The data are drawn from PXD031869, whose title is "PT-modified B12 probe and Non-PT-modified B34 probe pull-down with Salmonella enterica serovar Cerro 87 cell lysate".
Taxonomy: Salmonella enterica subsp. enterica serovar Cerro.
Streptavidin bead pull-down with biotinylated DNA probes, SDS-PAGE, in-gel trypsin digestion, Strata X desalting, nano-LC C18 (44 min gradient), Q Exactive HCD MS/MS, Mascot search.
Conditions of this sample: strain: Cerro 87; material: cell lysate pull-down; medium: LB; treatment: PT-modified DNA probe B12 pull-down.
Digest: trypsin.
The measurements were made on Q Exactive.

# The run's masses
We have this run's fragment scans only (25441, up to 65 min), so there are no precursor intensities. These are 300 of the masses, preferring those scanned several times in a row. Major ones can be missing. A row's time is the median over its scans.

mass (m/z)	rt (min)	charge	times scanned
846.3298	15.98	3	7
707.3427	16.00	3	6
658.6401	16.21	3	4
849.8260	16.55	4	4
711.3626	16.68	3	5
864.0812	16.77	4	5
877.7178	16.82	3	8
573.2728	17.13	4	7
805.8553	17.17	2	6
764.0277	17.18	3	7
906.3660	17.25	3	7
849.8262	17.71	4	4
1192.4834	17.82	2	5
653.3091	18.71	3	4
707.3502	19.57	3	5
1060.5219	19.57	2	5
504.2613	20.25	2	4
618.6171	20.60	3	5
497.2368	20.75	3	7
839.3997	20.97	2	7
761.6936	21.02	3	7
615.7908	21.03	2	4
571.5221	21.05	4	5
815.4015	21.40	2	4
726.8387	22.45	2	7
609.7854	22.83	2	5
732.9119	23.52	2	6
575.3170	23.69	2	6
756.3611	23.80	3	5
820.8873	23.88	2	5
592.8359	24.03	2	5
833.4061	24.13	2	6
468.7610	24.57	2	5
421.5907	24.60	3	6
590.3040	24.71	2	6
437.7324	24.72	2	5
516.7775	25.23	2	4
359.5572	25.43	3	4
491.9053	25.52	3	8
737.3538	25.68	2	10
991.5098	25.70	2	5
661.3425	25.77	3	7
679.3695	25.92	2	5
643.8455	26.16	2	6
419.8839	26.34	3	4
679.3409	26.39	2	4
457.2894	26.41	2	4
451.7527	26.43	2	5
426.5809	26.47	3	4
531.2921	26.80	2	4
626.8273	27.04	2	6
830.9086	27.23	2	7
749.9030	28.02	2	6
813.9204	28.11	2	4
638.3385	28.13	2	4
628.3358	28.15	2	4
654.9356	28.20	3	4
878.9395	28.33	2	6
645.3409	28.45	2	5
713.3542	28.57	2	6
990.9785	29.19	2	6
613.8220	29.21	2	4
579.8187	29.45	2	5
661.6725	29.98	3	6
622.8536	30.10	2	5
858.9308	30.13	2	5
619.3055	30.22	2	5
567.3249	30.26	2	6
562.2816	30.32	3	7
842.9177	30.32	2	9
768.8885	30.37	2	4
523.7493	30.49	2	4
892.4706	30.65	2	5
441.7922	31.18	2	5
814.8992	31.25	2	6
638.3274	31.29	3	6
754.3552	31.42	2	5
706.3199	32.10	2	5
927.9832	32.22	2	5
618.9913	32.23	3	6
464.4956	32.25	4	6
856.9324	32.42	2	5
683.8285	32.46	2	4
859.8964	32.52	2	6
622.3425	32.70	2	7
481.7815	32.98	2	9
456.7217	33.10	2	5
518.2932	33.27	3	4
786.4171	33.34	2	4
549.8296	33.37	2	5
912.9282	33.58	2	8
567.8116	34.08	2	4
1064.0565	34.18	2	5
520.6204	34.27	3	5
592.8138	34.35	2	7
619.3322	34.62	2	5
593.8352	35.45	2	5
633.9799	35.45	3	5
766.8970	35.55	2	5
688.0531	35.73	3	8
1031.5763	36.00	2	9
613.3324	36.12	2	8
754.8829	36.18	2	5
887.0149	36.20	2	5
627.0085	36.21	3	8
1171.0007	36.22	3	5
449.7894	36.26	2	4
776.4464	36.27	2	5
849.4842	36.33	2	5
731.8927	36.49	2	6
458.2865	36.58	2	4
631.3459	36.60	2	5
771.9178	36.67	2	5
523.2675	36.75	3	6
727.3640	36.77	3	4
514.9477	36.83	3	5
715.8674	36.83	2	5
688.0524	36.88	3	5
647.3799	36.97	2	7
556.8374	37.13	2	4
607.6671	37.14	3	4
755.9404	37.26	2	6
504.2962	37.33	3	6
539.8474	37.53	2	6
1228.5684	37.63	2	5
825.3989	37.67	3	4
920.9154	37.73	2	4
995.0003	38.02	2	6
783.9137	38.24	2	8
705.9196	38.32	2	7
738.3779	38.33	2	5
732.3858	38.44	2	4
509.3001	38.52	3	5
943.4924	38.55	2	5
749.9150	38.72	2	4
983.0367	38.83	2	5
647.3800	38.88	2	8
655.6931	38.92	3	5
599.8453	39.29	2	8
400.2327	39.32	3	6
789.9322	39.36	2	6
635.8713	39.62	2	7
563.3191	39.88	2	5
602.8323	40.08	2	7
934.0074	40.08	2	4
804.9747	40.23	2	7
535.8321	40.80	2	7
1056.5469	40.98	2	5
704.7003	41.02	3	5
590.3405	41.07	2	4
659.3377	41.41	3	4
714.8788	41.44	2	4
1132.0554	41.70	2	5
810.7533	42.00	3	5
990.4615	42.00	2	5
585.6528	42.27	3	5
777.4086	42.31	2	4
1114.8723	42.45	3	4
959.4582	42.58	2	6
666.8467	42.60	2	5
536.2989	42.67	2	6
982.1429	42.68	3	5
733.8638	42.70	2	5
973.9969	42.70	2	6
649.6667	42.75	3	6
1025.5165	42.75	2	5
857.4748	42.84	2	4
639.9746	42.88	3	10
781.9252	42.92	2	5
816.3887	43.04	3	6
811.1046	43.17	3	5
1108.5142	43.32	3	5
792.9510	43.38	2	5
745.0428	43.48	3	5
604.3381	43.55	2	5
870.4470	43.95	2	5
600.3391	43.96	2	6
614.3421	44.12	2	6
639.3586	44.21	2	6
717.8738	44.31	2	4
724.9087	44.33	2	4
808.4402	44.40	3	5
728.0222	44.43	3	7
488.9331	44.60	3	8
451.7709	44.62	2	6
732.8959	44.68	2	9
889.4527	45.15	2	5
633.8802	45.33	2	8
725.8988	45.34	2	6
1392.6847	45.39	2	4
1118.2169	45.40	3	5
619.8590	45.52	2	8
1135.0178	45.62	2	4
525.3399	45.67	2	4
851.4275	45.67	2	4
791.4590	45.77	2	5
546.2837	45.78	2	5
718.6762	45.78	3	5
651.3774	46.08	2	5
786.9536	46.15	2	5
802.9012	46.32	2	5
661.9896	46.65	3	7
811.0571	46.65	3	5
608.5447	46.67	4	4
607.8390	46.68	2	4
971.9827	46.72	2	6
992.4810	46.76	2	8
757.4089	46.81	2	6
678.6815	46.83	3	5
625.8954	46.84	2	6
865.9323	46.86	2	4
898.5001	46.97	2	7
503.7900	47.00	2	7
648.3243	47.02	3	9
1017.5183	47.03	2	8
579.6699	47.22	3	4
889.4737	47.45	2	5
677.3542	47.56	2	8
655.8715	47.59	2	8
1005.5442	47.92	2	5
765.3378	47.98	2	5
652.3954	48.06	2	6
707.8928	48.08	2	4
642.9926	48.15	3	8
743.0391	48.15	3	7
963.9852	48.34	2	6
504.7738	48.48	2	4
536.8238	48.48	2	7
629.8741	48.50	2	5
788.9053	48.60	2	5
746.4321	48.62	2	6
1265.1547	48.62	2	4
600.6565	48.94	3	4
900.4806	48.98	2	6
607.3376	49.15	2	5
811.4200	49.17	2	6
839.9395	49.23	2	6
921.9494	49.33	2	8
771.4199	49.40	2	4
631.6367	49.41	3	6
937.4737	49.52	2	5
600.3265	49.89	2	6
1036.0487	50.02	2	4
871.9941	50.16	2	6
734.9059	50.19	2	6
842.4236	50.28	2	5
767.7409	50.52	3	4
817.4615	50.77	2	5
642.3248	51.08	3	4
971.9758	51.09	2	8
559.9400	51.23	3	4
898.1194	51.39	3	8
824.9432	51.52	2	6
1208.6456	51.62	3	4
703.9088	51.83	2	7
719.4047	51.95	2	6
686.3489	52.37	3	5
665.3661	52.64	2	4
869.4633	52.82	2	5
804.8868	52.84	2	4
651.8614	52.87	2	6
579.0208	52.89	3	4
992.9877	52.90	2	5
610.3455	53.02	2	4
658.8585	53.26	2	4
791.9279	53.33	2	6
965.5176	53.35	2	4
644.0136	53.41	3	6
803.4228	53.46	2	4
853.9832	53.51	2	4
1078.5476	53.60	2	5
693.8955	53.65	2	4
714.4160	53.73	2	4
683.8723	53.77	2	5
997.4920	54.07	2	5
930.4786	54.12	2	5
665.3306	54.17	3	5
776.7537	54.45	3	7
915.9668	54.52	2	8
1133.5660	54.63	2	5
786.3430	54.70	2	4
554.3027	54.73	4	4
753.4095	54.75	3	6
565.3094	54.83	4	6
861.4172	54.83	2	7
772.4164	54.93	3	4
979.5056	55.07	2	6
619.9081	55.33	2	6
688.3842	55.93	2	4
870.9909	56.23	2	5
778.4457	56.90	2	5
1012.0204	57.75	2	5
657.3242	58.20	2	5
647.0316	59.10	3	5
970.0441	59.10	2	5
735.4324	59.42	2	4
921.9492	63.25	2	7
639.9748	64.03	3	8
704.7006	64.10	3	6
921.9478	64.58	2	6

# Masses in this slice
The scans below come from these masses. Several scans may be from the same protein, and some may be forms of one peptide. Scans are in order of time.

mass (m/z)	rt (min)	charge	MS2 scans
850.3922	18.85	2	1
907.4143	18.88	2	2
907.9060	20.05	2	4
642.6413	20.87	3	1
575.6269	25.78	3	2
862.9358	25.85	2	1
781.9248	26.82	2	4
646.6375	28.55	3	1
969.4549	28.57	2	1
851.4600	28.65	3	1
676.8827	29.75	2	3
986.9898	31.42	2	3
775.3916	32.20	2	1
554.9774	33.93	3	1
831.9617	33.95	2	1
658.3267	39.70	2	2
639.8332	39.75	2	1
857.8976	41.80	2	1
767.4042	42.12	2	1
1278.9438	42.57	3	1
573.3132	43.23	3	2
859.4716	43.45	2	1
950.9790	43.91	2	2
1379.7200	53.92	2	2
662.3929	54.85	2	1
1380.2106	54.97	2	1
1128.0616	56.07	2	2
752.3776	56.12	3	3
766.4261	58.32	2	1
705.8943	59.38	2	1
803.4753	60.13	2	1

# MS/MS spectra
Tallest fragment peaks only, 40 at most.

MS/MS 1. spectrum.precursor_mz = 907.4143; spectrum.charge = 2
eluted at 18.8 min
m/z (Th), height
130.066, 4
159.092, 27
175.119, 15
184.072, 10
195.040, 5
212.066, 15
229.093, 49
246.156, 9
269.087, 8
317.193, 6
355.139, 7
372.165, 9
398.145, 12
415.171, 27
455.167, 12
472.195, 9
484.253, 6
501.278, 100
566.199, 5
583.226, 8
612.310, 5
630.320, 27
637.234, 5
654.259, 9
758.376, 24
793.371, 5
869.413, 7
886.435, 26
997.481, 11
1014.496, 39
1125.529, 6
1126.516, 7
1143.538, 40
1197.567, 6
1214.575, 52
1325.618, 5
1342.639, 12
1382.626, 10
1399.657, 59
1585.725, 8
Interpretation: NNWGQAEQQQEPSAAR
Estimated confidence: 0.99
Close rivals: none in contention
Source protein: ATP-dependent protease ATPase subunit HslU (hslU, O30911)
Fragment ions:
mz,ion
159.092,immonium W
175.119,y1
212.066,b2-NH3
229.093,b2
246.156,y2
317.193,y3
372.165,internal-WGQ
398.145,b3-NH3
415.171,b3
455.167,b4-NH3
472.195,b4
484.253,y5-NH3
501.278,y5
583.226,b5-NH3
612.310,y6-H2O
630.320,y6
654.259,b6-NH3
758.376,y7
793.371,y14^2
869.413,y8-NH3
886.435,y8
1014.496,y9
1125.529,y10-H2O
1126.516,y10-NH3
1143.538,y10
1214.575,y11
1325.618,y12-NH3
1342.639,y12
1382.626,y13-NH3
1399.657,y13
1585.725,y14

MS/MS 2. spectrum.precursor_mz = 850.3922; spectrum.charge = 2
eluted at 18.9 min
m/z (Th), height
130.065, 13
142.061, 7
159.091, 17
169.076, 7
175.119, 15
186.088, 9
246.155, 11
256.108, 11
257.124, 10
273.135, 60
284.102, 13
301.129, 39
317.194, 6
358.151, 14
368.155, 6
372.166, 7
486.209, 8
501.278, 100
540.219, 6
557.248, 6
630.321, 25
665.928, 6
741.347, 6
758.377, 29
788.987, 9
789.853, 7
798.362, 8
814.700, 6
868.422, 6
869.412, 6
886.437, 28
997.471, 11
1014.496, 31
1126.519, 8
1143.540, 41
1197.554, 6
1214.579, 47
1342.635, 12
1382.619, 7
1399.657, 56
Against scan 1, the neutral mass is about 114.04 Da lighter. Shared peaks include that scan's y6, y7, y8, y9, y10, y11, y12 and y13. Moved by the same mass: that scan's b3 to 301.129 (b2 here), b4 to 358.151 (b3 here).
Interpretation: NWGQAEQQQEPSAAR
Estimated confidence: 0.99
Close rivals: none in contention
Source protein: ATP-dependent protease ATPase subunit HslU (hslU, O30911)
Fragment ions:
mz,ion
159.091,immonium W
175.119,y1
186.088,internal-GQ
246.155,y2
257.124,internal-QQ
273.135,a2
284.102,b2-NH3
301.129,b2
317.194,y3
358.151,b3
372.166,internal-WGQ
486.209,b4
501.278,y5
540.219,b5-NH3
557.248,b5
630.321,y6
741.347,y7-NH3
758.377,y7
868.422,y8-H2O
869.412,y8-NH3
886.437,y8
997.471,y9-NH3
1014.496,y9
1126.519,y10-NH3
1143.540,y10
1197.554,y11-NH3
1214.579,y11
1342.635,y12
1382.619,y13-NH3
1399.657,y13

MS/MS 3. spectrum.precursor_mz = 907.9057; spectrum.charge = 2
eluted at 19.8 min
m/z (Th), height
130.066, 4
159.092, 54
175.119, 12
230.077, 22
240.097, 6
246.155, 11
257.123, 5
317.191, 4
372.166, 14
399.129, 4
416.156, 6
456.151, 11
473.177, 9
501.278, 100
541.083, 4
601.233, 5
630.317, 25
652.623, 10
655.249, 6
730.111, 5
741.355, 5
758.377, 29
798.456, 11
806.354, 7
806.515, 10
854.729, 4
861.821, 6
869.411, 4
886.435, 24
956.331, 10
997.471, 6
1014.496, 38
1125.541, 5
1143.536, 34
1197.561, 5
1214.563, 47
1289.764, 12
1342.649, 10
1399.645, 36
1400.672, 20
Against scan 1, the neutral mass is about 0.98 Da heavier. Recurring here: scan 1's y6, y7, y8, y9, y10, y11, y12 and y13. Shifted by that mass: scan 1's b2 to 230.077, b3 to 416.156, b4 to 473.177.
Interpretation: NN(+0.98)WGQAEQQQEPSAAR
Estimated confidence: 0.65
Close rivals: N(+0.98)NWGQAEQQQEPSAAR (0.30)
These differ only in where the modification sits.
Source protein: ATP-dependent protease ATPase subunit HslU (hslU, O30911)
Fragment ions for the first candidate:
mz,ion
159.092,immonium W
175.119,y1
230.077,b2
246.155,y2
257.123,internal-QQ
317.191,y3
372.166,internal-WGQ
399.129,b3-NH3
416.156,b3
456.151,b4-NH3
473.177,b4
501.278,y5
601.233,b5
630.317,y6
655.249,b6-NH3
741.355,y7-NH3
758.377,y7
869.411,y8-NH3
886.435,y8
997.471,y9-NH3
1014.496,y9
1125.541,y10-H2O
1143.536,y10
1197.561,y11-NH3
1214.563,y11
1342.649,y12
1399.645,y13

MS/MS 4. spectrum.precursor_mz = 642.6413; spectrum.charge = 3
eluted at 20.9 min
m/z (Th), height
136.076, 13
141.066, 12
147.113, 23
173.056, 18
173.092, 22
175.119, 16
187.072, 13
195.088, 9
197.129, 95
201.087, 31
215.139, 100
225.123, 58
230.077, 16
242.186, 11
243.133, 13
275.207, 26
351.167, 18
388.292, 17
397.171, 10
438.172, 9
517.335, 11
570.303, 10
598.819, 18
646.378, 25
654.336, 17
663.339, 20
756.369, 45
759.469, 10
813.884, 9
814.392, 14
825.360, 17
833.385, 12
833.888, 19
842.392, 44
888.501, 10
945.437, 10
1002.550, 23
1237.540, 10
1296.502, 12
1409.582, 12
Interpretation: unidentified

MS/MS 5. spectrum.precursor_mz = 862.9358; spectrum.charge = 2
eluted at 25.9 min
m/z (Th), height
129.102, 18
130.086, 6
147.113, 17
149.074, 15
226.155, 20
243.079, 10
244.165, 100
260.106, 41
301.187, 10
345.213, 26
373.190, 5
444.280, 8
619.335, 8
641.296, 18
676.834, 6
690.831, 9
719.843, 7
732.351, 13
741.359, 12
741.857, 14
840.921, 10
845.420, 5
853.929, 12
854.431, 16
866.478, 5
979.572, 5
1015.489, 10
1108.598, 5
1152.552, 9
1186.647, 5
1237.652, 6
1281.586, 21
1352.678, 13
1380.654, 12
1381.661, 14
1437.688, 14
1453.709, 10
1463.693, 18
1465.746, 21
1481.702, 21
Interpretation: MQLDEELRHEVTPK
Estimated confidence: 0.99
Close rivals: none in contention
Source protein: ATP-dependent protease ATPase subunit HslU (hslU, O30911)
Fragment ions:
mz,ion
129.102,y1-H2O
130.086,y1-NH3
147.113,y1
226.155,y2-H2O
243.079,b2-NH3
244.165,y2
260.106,b2
345.213,y3
373.190,b3
444.280,y4
619.335,y10^2
641.296,b10^2
690.831,b11^2
732.351,b12-H2O^2
741.359,b12^2
741.857,b12^2+i
853.929,prec-H2O^2
854.431,prec-H2O^2+i
866.478,y7
979.572,y8
1015.489,b8
1152.552,b9
1237.652,y10
1281.586,b10
1352.678,y11
1380.654,b11
1381.661,b11+i
1453.709,a12
1463.693,b12-H2O
1481.702,b12

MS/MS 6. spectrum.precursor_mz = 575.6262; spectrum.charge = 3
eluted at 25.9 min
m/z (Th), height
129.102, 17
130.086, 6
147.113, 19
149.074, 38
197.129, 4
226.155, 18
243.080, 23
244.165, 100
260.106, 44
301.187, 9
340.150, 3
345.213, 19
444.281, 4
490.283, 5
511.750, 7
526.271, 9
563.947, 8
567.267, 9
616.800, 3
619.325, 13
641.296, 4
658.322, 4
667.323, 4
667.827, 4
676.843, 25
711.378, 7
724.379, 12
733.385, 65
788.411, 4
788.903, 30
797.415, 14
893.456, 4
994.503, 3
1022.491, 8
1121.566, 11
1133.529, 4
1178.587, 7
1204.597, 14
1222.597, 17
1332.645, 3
The same neutral mass as scan 5, in a different charge state and at about the same time. The peaks in common include that scan's b2, b10^2, y1, y2, y3, y4 and y10^2.
Interpretation: MQLDEELRHEVTPK
Estimated confidence: 0.99
Close rivals: none in contention
Source protein: ATP-dependent protease ATPase subunit HslU (hslU, O30911)
Fragment ions:
mz,ion
129.102,y1-H2O
130.086,y1-NH3
147.113,y1
226.155,y2-H2O
243.080,b2-NH3
244.165,y2
260.106,b2
345.213,y3
444.281,y4
490.283,y8^2
619.325,y10^2
641.296,b10^2
676.843,y11^2
724.379,y12-H2O^2
733.385,y12^2
788.411,y13-H2O^2
788.903,y13-NH3^2
797.415,y13^2

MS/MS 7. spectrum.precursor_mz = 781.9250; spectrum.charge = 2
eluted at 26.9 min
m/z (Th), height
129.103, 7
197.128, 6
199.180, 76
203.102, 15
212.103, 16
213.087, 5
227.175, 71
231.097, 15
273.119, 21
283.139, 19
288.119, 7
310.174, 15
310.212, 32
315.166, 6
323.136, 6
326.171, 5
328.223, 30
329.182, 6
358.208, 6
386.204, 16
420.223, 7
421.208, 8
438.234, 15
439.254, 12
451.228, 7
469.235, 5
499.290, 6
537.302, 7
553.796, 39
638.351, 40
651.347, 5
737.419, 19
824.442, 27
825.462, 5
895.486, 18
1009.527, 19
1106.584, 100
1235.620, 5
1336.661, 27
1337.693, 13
Interpretation: ILTEPNASVTVQYK
Estimated confidence: 0.99
Close rivals: none in contention
Source protein: ATP-dependent protease ATPase subunit HslU (hslU, O30911)
Fragment ions:
mz,ion
129.103,y1-H2O
199.180,a2
203.102,internal-TE-CO
212.103,internal-PN
213.087,internal-TE-H2O
227.175,b2
231.097,internal-TE
273.119,internal-NAS
283.139,internal-PNA
310.174,y2
310.212,b3-H2O
328.223,b3
329.182,internal-TVQ
420.223,y3-H2O
421.208,y3-NH3
438.234,y3
439.254,b4-H2O
537.302,y4
553.796,y10^2
638.351,y5
737.419,y6
824.442,y7
895.486,y8
1009.527,y9
1106.584,y10
1235.620,y11
1336.661,y12

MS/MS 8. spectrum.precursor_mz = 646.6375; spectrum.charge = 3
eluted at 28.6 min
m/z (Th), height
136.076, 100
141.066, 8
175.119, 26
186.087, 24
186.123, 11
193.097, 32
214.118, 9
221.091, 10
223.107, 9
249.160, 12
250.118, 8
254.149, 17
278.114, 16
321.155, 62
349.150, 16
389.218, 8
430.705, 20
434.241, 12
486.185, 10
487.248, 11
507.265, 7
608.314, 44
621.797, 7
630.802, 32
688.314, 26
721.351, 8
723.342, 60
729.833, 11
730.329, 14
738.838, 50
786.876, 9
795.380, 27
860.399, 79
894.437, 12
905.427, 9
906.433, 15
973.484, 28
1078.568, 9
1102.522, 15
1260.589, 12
Interpretation: AGGYLTDGTELHDTNFAR
Estimated confidence: 0.99
Close rivals: none in contention
Source protein: Pyruvate dehydrogenase [ubiquinone] (poxB, A0A2T9QAU5)
Fragment ions:
mz,ion
136.076,immonium Y
175.119,y1
186.087,b3
193.097,internal-GY-CO
221.091,internal-GY
278.114,internal-GGY
321.155,a4
349.150,b4
430.705,y7^2
487.248,y8^2
507.265,y4
608.314,y5
621.797,y11-H2O^2
630.802,y11^2
688.314,y12^2
723.342,y6
729.833,y13-H2O^2
730.329,y13-NH3^2
738.838,y13^2
795.380,y14^2
860.399,y7
905.427,y16^2
973.484,y8
1102.522,y9
1260.589,y11

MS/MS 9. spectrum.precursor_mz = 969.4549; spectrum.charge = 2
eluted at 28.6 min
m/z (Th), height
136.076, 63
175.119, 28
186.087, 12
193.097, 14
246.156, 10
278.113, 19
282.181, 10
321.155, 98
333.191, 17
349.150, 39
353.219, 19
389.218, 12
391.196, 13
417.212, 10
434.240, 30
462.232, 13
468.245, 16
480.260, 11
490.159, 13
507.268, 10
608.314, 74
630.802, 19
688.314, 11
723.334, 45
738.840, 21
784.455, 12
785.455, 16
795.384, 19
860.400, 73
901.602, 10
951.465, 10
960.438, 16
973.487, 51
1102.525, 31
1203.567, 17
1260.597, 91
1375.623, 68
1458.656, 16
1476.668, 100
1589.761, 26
The same neutral mass as scan 8, in a different charge state and at about the same time. The peaks in common include scan 8's y7, y8, y9, y11, y11^2, y12^2, y13^2 and y14^2.
Interpretation: AGGYLTDGTELHDTNFAR
Estimated confidence: 0.99
Close rivals: none in contention
Source protein: Pyruvate dehydrogenase [ubiquinone] (poxB, A0A2T9QAU5)
Fragment ions:
mz,ion
136.076,immonium Y
175.119,y1
186.087,b3
246.156,y2
278.113,internal-GGY
321.155,a4
349.150,b4
391.196,internal-GGYL
434.240,a5
462.232,b5
507.268,y4
608.314,y5
630.802,y11^2
688.314,y12^2
723.334,y6
738.840,y13^2
795.384,y14^2
860.400,y7
960.438,prec-H2O^2
973.487,y8
1102.525,y9
1203.567,y10
1260.597,y11
1375.623,y12
1458.656,y13-H2O
1476.668,y13
1589.761,y14

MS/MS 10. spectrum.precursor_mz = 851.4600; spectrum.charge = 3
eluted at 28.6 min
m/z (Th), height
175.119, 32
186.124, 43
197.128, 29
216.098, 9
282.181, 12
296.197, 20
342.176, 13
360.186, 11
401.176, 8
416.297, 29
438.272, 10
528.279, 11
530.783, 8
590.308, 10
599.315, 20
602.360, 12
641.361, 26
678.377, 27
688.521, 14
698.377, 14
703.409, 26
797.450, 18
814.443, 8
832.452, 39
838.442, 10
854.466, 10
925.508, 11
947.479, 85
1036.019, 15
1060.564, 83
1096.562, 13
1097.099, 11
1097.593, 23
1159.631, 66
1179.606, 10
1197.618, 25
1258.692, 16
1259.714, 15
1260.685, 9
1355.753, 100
Interpretation: not identified

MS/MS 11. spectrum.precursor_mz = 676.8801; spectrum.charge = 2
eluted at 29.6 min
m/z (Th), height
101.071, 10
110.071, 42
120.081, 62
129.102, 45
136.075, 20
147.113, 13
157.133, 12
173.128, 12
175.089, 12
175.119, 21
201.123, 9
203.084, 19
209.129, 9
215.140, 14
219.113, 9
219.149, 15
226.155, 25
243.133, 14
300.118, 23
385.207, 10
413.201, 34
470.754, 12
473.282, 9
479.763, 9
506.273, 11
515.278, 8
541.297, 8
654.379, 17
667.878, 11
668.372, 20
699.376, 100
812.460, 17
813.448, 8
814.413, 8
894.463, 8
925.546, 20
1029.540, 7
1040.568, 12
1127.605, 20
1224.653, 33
Interpretation: KPSDLIPELQGR
Estimated confidence: 0.99
Close rivals: none in contention
Source protein: ATP-dependent protease ATPase subunit HslU (hslU, O30911)
Fragment ions:
mz,ion
101.071,immonium Q
175.119,y1
209.129,b2-NH3
215.140,internal-EL-CO
226.155,b2
243.133,internal-EL
300.118,internal-PSD
413.201,internal-PSDL
473.282,y4
541.297,b5
654.379,b6
667.878,prec-H2O^2
668.372,prec-NH3^2
699.376,y6
812.460,y7
925.546,y8
1040.568,y9
1127.605,y10
1224.653,y11

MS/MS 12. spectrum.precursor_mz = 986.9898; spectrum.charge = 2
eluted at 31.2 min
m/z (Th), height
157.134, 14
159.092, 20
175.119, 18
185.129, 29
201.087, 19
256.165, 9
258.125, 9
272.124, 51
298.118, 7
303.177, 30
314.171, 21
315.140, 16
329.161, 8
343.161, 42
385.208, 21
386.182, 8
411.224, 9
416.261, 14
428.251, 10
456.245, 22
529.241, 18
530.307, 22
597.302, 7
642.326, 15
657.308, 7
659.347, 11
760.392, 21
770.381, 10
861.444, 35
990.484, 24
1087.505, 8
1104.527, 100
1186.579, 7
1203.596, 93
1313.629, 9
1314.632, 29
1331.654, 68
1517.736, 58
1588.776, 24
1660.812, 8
Interpretation: IAEAAWQVNETTENIGAR
Estimated confidence: 0.99
Close rivals: none in contention
Source protein: ATP-dependent protease ATPase subunit HslU (hslU, O30911)
Fragment ions:
mz,ion
157.134,a2
159.092,immonium W
175.119,y1
185.129,b2
201.087,internal-AE
258.125,internal-AW
272.124,internal-AEA
303.177,y3
314.171,b3
329.161,internal-AAW
343.161,internal-VNE
385.208,b4
386.182,internal-AWQ
416.261,y4
428.251,a5
456.245,b5
530.307,y5
642.326,b6
659.347,y6
760.392,y7
770.381,b7
861.444,y8
990.484,y9
1087.505,y10-NH3
1104.527,y10
1186.579,y11-NH3
1203.596,y11
1314.632,b12
1331.654,y12
1517.736,y13
1588.776,y14

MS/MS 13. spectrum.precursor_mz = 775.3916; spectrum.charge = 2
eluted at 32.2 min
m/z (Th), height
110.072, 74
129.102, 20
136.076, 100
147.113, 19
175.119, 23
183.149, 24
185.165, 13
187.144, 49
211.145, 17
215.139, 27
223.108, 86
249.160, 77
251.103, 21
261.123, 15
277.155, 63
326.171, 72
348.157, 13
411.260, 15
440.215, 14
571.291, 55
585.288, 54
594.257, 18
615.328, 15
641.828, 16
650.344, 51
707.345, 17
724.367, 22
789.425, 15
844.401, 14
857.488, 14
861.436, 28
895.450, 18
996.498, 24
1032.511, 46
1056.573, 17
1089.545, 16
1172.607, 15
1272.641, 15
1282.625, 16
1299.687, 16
Interpretation: unidentified

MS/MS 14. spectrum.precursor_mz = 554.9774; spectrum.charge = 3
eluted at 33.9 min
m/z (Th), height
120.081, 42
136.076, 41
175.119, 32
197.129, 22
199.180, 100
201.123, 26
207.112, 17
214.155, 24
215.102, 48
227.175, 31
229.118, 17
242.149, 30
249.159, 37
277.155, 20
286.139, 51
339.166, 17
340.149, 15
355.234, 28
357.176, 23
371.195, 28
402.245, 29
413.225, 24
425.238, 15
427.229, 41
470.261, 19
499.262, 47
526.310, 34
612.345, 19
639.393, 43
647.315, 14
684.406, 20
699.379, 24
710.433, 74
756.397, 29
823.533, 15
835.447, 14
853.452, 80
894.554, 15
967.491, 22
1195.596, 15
Interpretation: IIQIDINPGSIGAHSK
Estimated confidence: 0.99
Close rivals: none in contention
Source protein: Pyruvate dehydrogenase [ubiquinone] (poxB, A0A2T9QAU5)
Fragment ions:
mz,ion
199.180,a2
227.175,b2
242.149,internal-IGA
355.234,b3
357.176,internal-QID
427.229,y9^2
499.262,y5
612.345,y6
699.379,y7
756.397,y8
835.447,y9-H2O
853.452,y9
967.491,y10
1195.596,y12
Another precursor seems to contribute: VDALALITHR, 2+, precursor 554.83. Ions: y1 175.119, b2 215.102, b3 286.139, y3 413.225, b5 470.261, y4 526.310, y5 639.393, y6 710.433, y8 894.554

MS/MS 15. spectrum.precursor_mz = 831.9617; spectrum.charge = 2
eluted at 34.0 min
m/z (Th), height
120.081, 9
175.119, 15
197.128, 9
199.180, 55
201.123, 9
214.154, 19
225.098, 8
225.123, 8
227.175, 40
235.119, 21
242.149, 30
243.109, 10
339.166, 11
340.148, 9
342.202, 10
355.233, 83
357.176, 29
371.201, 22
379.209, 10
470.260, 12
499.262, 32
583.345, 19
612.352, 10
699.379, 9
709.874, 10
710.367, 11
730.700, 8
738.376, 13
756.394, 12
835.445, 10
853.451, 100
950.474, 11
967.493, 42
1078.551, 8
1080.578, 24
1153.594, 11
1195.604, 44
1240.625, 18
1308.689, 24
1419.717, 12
Same neutral mass as scan 14, at another charge and at about the same time. The peaks in common include scan 14's b2, b3, y5, y7, y8, y9, y10 and y12.
Interpretation: IIQIDINPGSIGAHSK
Estimated confidence: 0.99
Close rivals: none in contention
Source protein: Pyruvate dehydrogenase [ubiquinone] (poxB, A0A2T9QAU5)
Fragment ions:
mz,ion
199.180,a2
201.123,internal-SI
214.154,internal-IQ-CO
225.098,internal-HS
227.175,b2
242.149,internal-IQ
342.202,internal-IDI
355.233,b3
357.176,internal-QID
371.201,y3
379.209,internal-IGAH
470.260,internal-IQID
499.262,y5
583.345,b5
699.379,y7
709.874,y14-H2O^2
710.367,y14-NH3^2
756.394,y8
835.445,y9-H2O
853.451,y9
950.474,y10-NH3
967.493,y10
1080.578,y11
1195.604,y12
1308.689,y13
1419.717,y14-NH3

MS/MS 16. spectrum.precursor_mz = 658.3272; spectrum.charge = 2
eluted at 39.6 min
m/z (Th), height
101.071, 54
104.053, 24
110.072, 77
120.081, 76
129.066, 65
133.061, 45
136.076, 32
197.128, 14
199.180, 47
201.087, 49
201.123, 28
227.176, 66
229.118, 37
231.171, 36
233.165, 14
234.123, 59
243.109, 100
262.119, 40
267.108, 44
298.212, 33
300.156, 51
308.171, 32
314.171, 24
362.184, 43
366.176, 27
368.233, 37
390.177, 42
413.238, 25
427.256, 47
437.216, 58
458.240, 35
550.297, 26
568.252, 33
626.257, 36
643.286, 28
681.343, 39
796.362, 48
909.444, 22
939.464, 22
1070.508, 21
Interpretation: unidentified

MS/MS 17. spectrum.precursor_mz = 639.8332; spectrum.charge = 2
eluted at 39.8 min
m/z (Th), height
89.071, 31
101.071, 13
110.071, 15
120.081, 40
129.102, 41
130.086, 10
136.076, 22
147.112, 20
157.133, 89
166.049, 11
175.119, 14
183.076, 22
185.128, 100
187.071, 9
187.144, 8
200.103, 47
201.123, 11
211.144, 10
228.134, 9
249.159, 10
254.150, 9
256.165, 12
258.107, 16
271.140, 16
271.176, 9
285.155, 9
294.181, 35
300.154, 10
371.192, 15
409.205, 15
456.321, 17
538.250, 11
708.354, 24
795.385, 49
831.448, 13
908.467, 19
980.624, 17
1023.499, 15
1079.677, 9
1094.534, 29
Interpretation: no peptide assigned

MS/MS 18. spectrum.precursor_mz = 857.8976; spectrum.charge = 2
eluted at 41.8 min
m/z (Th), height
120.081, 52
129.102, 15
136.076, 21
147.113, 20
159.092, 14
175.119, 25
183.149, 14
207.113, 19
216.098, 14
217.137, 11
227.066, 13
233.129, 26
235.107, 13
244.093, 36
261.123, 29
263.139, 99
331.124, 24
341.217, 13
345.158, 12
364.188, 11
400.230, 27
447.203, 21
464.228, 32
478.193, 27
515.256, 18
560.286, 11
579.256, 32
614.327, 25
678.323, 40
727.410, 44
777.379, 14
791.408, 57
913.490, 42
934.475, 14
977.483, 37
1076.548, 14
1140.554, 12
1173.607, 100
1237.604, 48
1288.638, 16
Interpretation: unknown

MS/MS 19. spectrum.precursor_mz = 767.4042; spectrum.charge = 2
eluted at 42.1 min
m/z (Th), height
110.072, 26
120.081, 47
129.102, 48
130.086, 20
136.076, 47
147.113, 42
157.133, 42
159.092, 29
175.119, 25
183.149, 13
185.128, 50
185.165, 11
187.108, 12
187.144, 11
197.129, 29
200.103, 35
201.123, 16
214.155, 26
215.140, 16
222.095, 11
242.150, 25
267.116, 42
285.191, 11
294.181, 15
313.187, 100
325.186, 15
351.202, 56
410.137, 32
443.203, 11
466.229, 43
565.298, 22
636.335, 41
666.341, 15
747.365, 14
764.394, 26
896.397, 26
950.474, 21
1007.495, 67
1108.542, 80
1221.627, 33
Interpretation: LAQLTGWQAVDGFK
Estimated confidence: 0.99
Close rivals: none in contention
Source protein: PTS glucitol/sorbitol transporter subunit IIB (srlE, A0A2T9Q6L9)
Fragment ions:
mz,ion
120.081,immonium F
129.102,y1-H2O
130.086,y1-NH3
147.113,y1
157.133,a2
159.092,immonium W
185.128,b2
187.144,internal-LT-CO
197.129,internal-LT-H2O
200.103,internal-AQ
214.155,internal-QL-CO
215.140,internal-LT
242.150,internal-QL
285.191,a3
294.181,y2
313.187,b3
351.202,y3
443.203,internal-GWQA
466.229,y4
565.298,y5
636.335,y6
666.341,y12-H2O^2
747.365,y7-NH3
764.394,y7
950.474,y8
1007.495,y9
1108.542,y10
1221.627,y11

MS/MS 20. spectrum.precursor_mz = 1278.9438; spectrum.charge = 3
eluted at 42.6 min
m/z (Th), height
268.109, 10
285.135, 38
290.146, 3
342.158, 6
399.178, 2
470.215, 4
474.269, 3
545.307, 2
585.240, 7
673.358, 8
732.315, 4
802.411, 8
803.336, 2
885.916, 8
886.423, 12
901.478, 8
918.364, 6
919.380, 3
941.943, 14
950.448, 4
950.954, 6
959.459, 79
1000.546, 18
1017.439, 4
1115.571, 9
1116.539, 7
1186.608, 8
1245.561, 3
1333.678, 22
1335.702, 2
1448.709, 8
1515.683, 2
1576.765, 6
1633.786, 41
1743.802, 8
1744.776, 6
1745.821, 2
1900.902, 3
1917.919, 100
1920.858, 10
Interpretation: unidentified

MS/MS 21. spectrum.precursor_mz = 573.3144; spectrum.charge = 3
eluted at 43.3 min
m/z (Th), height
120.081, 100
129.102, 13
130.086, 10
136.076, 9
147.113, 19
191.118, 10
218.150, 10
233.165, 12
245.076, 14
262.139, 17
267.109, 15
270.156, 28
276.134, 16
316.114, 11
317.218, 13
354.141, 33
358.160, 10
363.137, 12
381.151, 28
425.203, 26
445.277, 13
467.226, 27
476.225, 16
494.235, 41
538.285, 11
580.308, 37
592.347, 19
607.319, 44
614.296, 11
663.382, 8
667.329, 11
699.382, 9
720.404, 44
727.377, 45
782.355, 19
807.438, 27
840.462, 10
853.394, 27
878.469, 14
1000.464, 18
Interpretation: TDHILFIASGAFQVAK
Estimated confidence: 0.99
Close rivals: none in contention
Source protein: ATP-dependent protease ATPase subunit HslU (hslU, O30911)
Fragment ions:
mz,ion
120.081,immonium F
129.102,y1-H2O
130.086,y1-NH3
147.113,y1
218.150,y2
276.134,internal-FQ
317.218,y3
354.141,b3
445.277,y4
467.226,b4
580.308,b5
592.347,y5
663.382,y6
699.382,a6
720.404,y7
727.377,b6
807.438,y8
840.462,b7
878.469,y9

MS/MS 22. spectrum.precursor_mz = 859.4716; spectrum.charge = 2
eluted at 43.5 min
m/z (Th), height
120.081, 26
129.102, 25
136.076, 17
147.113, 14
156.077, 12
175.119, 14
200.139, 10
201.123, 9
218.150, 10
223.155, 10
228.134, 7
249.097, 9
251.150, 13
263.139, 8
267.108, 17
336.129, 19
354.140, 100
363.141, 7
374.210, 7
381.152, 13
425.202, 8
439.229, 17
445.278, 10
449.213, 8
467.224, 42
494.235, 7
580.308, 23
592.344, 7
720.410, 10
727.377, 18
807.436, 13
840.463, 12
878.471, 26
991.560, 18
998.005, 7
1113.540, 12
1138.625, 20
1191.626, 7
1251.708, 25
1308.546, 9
The same neutral mass as scan 21, in a different charge state and at about the same time. The peaks in common include that scan's b7, y1, y2, y4, y5, y7, y8 and y9.
Interpretation: TDHILFIASGAFQVAK
Estimated confidence: 0.90
Close rivals: none in contention
Source protein: ATP-dependent protease ATPase subunit HslU (hslU, O30911)
Fragment ions:
mz,ion
120.081,immonium F
129.102,y1-H2O
147.113,y1
200.139,y2-H2O
201.123,y2-NH3
218.150,y2
223.155,internal-HI-CO
228.134,internal-QV
251.150,internal-HI
336.129,b3-H2O
354.140,b3
439.229,a4
445.278,y4
449.213,b4-H2O
467.224,b4
580.308,b5
592.344,y5
720.410,y7
727.377,b6
807.436,y8
840.463,b7
878.471,y9
991.560,y10
1138.625,y11
1251.708,y12

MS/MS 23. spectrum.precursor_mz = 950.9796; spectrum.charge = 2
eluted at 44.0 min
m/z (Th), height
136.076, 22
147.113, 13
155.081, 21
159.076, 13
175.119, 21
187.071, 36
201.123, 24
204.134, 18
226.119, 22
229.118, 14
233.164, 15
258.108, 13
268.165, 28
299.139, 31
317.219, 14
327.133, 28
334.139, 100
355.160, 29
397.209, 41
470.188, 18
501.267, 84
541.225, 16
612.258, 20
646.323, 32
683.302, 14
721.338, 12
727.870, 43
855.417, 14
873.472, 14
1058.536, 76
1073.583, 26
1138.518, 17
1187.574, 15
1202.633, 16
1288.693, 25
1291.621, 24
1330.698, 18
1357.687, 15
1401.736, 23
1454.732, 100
Interpretation: AGEELAQESIAEQLGLSR
Estimated confidence: 0.90
Close rivals: none in contention
Source protein: GntR family transcriptional regulator (A6E75_21180, A0A2T9Q3K6)
Fragment ions:
mz,ion
175.119,y1
258.108,b3
873.472,y8
1073.583,y10
1202.633,y11
1330.698,y12
1401.736,y13

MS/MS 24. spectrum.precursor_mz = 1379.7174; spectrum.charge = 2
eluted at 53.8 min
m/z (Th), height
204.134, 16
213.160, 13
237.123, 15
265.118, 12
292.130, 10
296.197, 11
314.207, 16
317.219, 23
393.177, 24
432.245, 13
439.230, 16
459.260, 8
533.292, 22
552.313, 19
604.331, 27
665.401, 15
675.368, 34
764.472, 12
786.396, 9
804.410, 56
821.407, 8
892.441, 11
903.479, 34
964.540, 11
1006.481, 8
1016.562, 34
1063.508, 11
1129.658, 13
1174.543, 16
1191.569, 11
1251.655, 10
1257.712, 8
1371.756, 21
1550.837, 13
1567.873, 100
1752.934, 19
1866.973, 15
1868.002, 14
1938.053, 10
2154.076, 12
Interpretation: LVTYQTDANGQPVNQILVEAATDIGK
Estimated confidence: 0.99
Close rivals: none in contention
Source protein: Succinate--CoA ligase [ADP-forming] subunit beta (sucC, P66869)
Fragment ions:
mz,ion
204.134,y2
213.160,b2
237.123,internal-TY-CO
265.118,internal-TY
292.130,internal-YQ
296.197,b3-H2O
314.207,b3
317.219,y3
393.177,internal-TYQ
432.245,y4
439.230,internal-QPVN
459.260,b4-H2O
533.292,y5
552.313,internal-PVNQI
604.331,y6
665.401,internal-PVNQIL
675.368,y7
786.396,y8-H2O
804.410,y8
821.407,b7
892.441,b8
903.479,y9
1006.481,b9
1016.562,y10
1063.508,b10
1129.658,y11
1174.543,b11-NH3
1191.569,b11
1257.712,y12
1371.756,y13
1550.837,y15-NH3
1567.873,y15
1752.934,y17
1866.973,y18
1938.053,y19

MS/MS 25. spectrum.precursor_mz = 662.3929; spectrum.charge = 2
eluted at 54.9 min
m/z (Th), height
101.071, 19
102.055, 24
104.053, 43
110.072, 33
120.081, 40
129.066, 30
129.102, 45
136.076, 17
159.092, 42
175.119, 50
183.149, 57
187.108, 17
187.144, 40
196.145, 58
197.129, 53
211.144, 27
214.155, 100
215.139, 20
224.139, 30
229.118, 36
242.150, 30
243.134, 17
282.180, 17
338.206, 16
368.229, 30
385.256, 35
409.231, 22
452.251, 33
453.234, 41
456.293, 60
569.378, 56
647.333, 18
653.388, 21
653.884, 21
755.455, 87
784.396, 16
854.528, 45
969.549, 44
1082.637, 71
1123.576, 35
Interpretation: QILDVWLAPLR
Estimated confidence: 0.99
Close rivals: none in contention
Source protein: HTH-type transcriptional regulator RutR (rutR, A0A2T9Q645)
Fragment ions:
mz,ion
101.071,a1
159.092,immonium W
175.119,y1
183.149,internal-PL-CO
211.144,internal-PL
214.155,a2
224.139,b2-H2O
229.118,internal-LD
242.150,b2
282.180,internal-LAP
338.206,b3-NH3
368.229,y3-NH3
385.256,y3
452.251,b4-H2O
453.234,b4-NH3
456.293,y4
569.378,y5
653.388,prec-H2O^2
653.884,prec-NH3^2
755.455,y6
854.528,y7
969.549,y8
1082.637,y9

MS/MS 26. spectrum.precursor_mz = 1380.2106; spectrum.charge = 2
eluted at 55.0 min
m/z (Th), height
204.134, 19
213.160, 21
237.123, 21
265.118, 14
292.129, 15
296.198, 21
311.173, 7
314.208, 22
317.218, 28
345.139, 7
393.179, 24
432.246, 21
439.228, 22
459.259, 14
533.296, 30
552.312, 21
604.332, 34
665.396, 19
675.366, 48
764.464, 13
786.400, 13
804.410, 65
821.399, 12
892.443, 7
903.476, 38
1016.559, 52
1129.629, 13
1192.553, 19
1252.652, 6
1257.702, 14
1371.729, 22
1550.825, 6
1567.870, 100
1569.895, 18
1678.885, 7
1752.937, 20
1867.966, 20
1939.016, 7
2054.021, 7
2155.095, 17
Compared with scan 24, this peptide measures about 0.99 Da heavier. Recurring here: that scan's y7, y8, y9, y10, y12, y13, y15 and y17. Shifted by that mass: scan 24's b11 to 1192.553, y18 to 1867.966, y19 to 1939.016.
Interpretation: LVTYQTDAN(+0.98)GQPVNQILVEAATDIGK
Estimated confidence: 0.99
Close rivals: none in contention
Source protein: Succinate--CoA ligase [ADP-forming] subunit beta (sucC, P66869)
Fragment ions:
mz,ion
204.134,y2
213.160,b2
237.123,internal-TY-CO
265.118,internal-TY
292.129,internal-YQ
296.198,b3-H2O
311.173,internal-PVN
314.208,b3
317.218,y3
345.139,internal-QTD
393.179,internal-TYQ
432.246,y4
439.228,internal-QPVN
459.259,b4-H2O
533.296,y5
552.312,internal-PVNQI
604.332,y6
665.396,internal-PVNQIL
675.366,y7
786.400,y8-H2O
804.410,y8
821.399,b7
892.443,b8
903.476,y9
1016.559,y10
1129.629,y11
1192.553,b11
1257.702,y12
1371.729,y13
1550.825,y15-NH3
1567.870,y15
1678.885,y16-NH3
1752.937,y17
1867.966,y18
1939.016,y19
2054.021,y20
2155.095,y21

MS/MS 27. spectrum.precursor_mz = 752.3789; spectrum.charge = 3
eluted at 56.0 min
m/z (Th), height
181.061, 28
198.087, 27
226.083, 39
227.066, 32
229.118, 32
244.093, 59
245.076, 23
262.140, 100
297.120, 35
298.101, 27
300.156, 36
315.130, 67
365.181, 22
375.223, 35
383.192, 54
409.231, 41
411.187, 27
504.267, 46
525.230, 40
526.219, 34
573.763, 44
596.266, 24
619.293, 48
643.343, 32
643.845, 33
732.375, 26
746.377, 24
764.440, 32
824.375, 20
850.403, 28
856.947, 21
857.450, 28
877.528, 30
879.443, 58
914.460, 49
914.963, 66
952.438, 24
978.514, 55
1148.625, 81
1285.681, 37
Interpretation: QDAIDAVEQHGIVFIDEIDK
Estimated confidence: 0.99
Close rivals: none in contention
Source protein: ATP-dependent protease ATPase subunit HslU (hslU, O30911)
Fragment ions:
mz,ion
226.083,b2-H2O
227.066,b2-NH3
229.118,internal-ID
244.093,b2
245.076,internal-DE
262.140,y2
297.120,b3-H2O
298.101,b3-NH3
300.156,internal-DAI
315.130,b3
375.223,y3
411.187,b4-NH3
504.267,y4
525.230,b5-H2O
526.219,b5-NH3
573.763,b11-H2O^2
596.266,b6-H2O
619.293,y5
643.343,y11^2
643.845,y11^2+i
732.375,y6
746.377,prec-H2O^3
824.375,b8-H2O
856.947,y15^2
857.450,y15^2+i
879.443,y7
914.460,y16^2
914.963,y16^2+i
952.438,b9-H2O
978.514,y8
1148.625,y10
1285.681,y11

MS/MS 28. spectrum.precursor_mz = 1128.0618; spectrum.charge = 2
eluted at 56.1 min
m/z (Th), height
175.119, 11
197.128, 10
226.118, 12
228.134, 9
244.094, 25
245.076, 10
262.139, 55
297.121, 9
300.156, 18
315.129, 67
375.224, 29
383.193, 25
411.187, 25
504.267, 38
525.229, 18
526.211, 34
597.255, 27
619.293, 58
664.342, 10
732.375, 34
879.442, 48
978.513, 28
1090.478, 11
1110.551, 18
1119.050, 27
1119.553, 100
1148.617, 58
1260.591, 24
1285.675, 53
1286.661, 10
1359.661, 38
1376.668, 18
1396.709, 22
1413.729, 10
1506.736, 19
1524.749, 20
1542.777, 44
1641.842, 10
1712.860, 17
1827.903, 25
Same neutral mass as scan 27, in a different charge state and at about the same time. Shared peaks include scan 27's y3, y4, y5, y6, y7, y8, y10 and y11.
Interpretation: QDAIDAVEQHGIVFIDEIDK
Estimated confidence: 0.99
Close rivals: none in contention
Source protein: ATP-dependent protease ATPase subunit HslU (hslU, O30911)
Fragment ions:
mz,ion
244.094,b2
245.076,internal-DE
262.139,y2
297.121,b3-H2O
300.156,internal-DAI
315.129,b3
375.224,y3
411.187,b4-NH3
504.267,y4
525.229,b5-H2O
526.211,b5-NH3
597.255,b6-NH3
619.293,y5
732.375,y6
879.442,y7
978.513,y8
1090.478,b10-NH3
1119.050,prec-H2O^2
1119.553,prec-NH3^2
1148.617,y10
1260.591,b12-NH3
1285.675,y11
1359.661,b13-NH3
1376.668,b13
1396.709,y12-NH3
1413.729,y12
1542.777,y13
1641.842,y14
1827.903,y16

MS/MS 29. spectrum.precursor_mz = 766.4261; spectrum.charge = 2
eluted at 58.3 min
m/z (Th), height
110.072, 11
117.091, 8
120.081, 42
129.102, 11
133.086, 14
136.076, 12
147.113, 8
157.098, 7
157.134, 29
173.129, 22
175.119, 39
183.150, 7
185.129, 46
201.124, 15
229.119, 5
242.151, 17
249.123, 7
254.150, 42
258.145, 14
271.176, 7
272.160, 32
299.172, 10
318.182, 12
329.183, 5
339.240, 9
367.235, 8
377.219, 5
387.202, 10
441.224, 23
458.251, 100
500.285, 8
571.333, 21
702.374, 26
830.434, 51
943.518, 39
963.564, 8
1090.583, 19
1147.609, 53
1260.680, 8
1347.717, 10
Interpretation: LASLGFIQMIPWR
Estimated confidence: 0.99
Close rivals: none in contention
Source protein: Transcriptional regulator MntR (mntR, P67710)
Fragment ions:
mz,ion
120.081,immonium F
157.134,a2
173.129,internal-SL-CO
175.119,y1
185.129,b2
201.124,internal-SL
242.151,internal-IQ
254.150,b3-H2O
258.145,internal-SLG
272.160,b3
318.182,internal-LGF
329.183,internal-ASLG
367.235,b4-H2O
441.224,y3-NH3
458.251,y3
571.333,y4
702.374,y5
830.434,y6
943.518,y7
1090.583,y8
1147.609,y9
1260.680,y10
1347.717,y11

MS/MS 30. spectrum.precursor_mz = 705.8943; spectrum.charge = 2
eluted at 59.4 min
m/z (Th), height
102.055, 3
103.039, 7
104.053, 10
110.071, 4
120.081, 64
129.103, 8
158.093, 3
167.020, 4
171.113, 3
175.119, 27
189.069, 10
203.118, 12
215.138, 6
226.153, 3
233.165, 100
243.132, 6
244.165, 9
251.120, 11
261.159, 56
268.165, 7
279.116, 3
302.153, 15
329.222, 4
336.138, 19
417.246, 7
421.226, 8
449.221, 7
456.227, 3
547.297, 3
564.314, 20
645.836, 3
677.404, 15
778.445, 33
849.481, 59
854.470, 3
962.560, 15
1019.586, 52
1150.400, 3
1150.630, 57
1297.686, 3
Interpretation: IFMGLATIFLER
Estimated confidence: 0.99
Close rivals: none in contention
Source protein: Succinate--CoA ligase [ADP-forming] subunit beta (sucC, P66869)
Fragment ions:
mz,ion
102.055,immonium E
104.053,immonium M
120.081,immonium F
158.093,y1-NH3
171.113,internal-GL
175.119,y1
189.069,internal-MG
215.138,internal-TI
233.165,a2
243.132,internal-LE
251.120,internal-FM-CO
261.159,b2
279.116,internal-FM
302.153,internal-MGL
336.138,internal-FMG
417.246,y3
421.226,a4
449.221,b4
564.314,y4
677.404,y5
778.445,y6
849.481,y7
962.560,y8
1019.586,y9
1150.630,y10
1297.686,y11

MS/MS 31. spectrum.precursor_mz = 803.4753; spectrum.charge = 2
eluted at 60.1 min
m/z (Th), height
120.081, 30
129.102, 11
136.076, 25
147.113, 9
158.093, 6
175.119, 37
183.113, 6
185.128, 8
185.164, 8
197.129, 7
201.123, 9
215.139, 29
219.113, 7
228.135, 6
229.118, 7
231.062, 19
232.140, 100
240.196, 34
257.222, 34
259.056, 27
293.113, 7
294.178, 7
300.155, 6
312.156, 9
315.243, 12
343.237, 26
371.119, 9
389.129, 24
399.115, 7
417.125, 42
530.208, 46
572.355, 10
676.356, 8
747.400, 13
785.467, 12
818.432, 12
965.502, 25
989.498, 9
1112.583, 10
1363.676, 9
Interpretation: unassigned

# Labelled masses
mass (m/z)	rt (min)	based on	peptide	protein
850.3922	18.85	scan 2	NWGQAEQQQEPSAAR	hslU
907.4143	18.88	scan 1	NNWGQAEQQQEPSAAR	hslU
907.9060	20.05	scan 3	NN(+0.98)WGQAEQQQEPSAAR (site uncertain)	hslU
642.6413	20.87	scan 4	unlabelled	-
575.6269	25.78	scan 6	MQLDEELRHEVTPK	hslU
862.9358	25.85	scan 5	MQLDEELRHEVTPK	hslU
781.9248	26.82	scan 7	ILTEPNASVTVQYK	hslU
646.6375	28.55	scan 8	AGGYLTDGTELHDTNFAR	poxB
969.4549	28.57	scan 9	AGGYLTDGTELHDTNFAR	poxB
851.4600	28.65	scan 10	unlabelled	-
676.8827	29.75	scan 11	KPSDLIPELQGR	hslU
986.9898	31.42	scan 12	IAEAAWQVNETTENIGAR	hslU
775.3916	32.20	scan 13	unlabelled	-
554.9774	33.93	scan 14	IIQIDINPGSIGAHSK	poxB
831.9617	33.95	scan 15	IIQIDINPGSIGAHSK	poxB
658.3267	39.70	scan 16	unlabelled	-
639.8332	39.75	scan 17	unlabelled	-
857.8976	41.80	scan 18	unlabelled	-
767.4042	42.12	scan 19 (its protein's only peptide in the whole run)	LAQLTGWQAVDGFK	srlE (rests on one peptide)
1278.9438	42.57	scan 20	unlabelled	-
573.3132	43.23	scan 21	TDHILFIASGAFQVAK	hslU
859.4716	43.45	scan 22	TDHILFIASGAFQVAK	hslU
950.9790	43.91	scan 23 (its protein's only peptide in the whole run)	AGEELAQESIAEQLGLSR	GntR family transcriptional regulator (A0A2T9Q3K6) (rests on one peptide)
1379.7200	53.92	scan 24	LVTYQTDANGQPVNQILVEAATDIGK	sucC
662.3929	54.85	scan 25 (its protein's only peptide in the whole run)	QILDVWLAPLR	rutR (rests on one peptide)
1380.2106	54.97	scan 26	LVTYQTDAN(+0.98)GQPVNQILVEAATDIGK	sucC
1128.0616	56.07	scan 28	QDAIDAVEQHGIVFIDEIDK	hslU
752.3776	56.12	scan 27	QDAIDAVEQHGIVFIDEIDK	hslU
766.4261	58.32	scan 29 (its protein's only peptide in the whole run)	LASLGFIQMIPWR	mntR (rests on one peptide)
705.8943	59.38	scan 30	IFMGLATIFLER	sucC
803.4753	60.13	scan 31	unlabelled	-

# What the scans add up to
- Scans 1, 2, 3, 5, 6, 7, 11, 12, 21, 22, 27 and 28: 8 peptides of ATP-dependent protease ATPase subunit HslU (hslU, O30911). These scans cover residues 38-51, 141-156, 241-260, 299-325, 343-356 and 376-393 of its 443 residues.
- Scans 8, 9, 14 and 15: 2 peptides of Pyruvate dehydrogenase [ubiquinone] (poxB, A0A2T9QAU5). These scans cover residues 288-303 and 472-489 of its 572 residues.
- Scans 24, 26 and 30: 2 peptides of Succinate--CoA ligase [ADP-forming] subunit beta (sucC, P66869). These scans cover residues 81-106 and 180-191 of its 388 residues.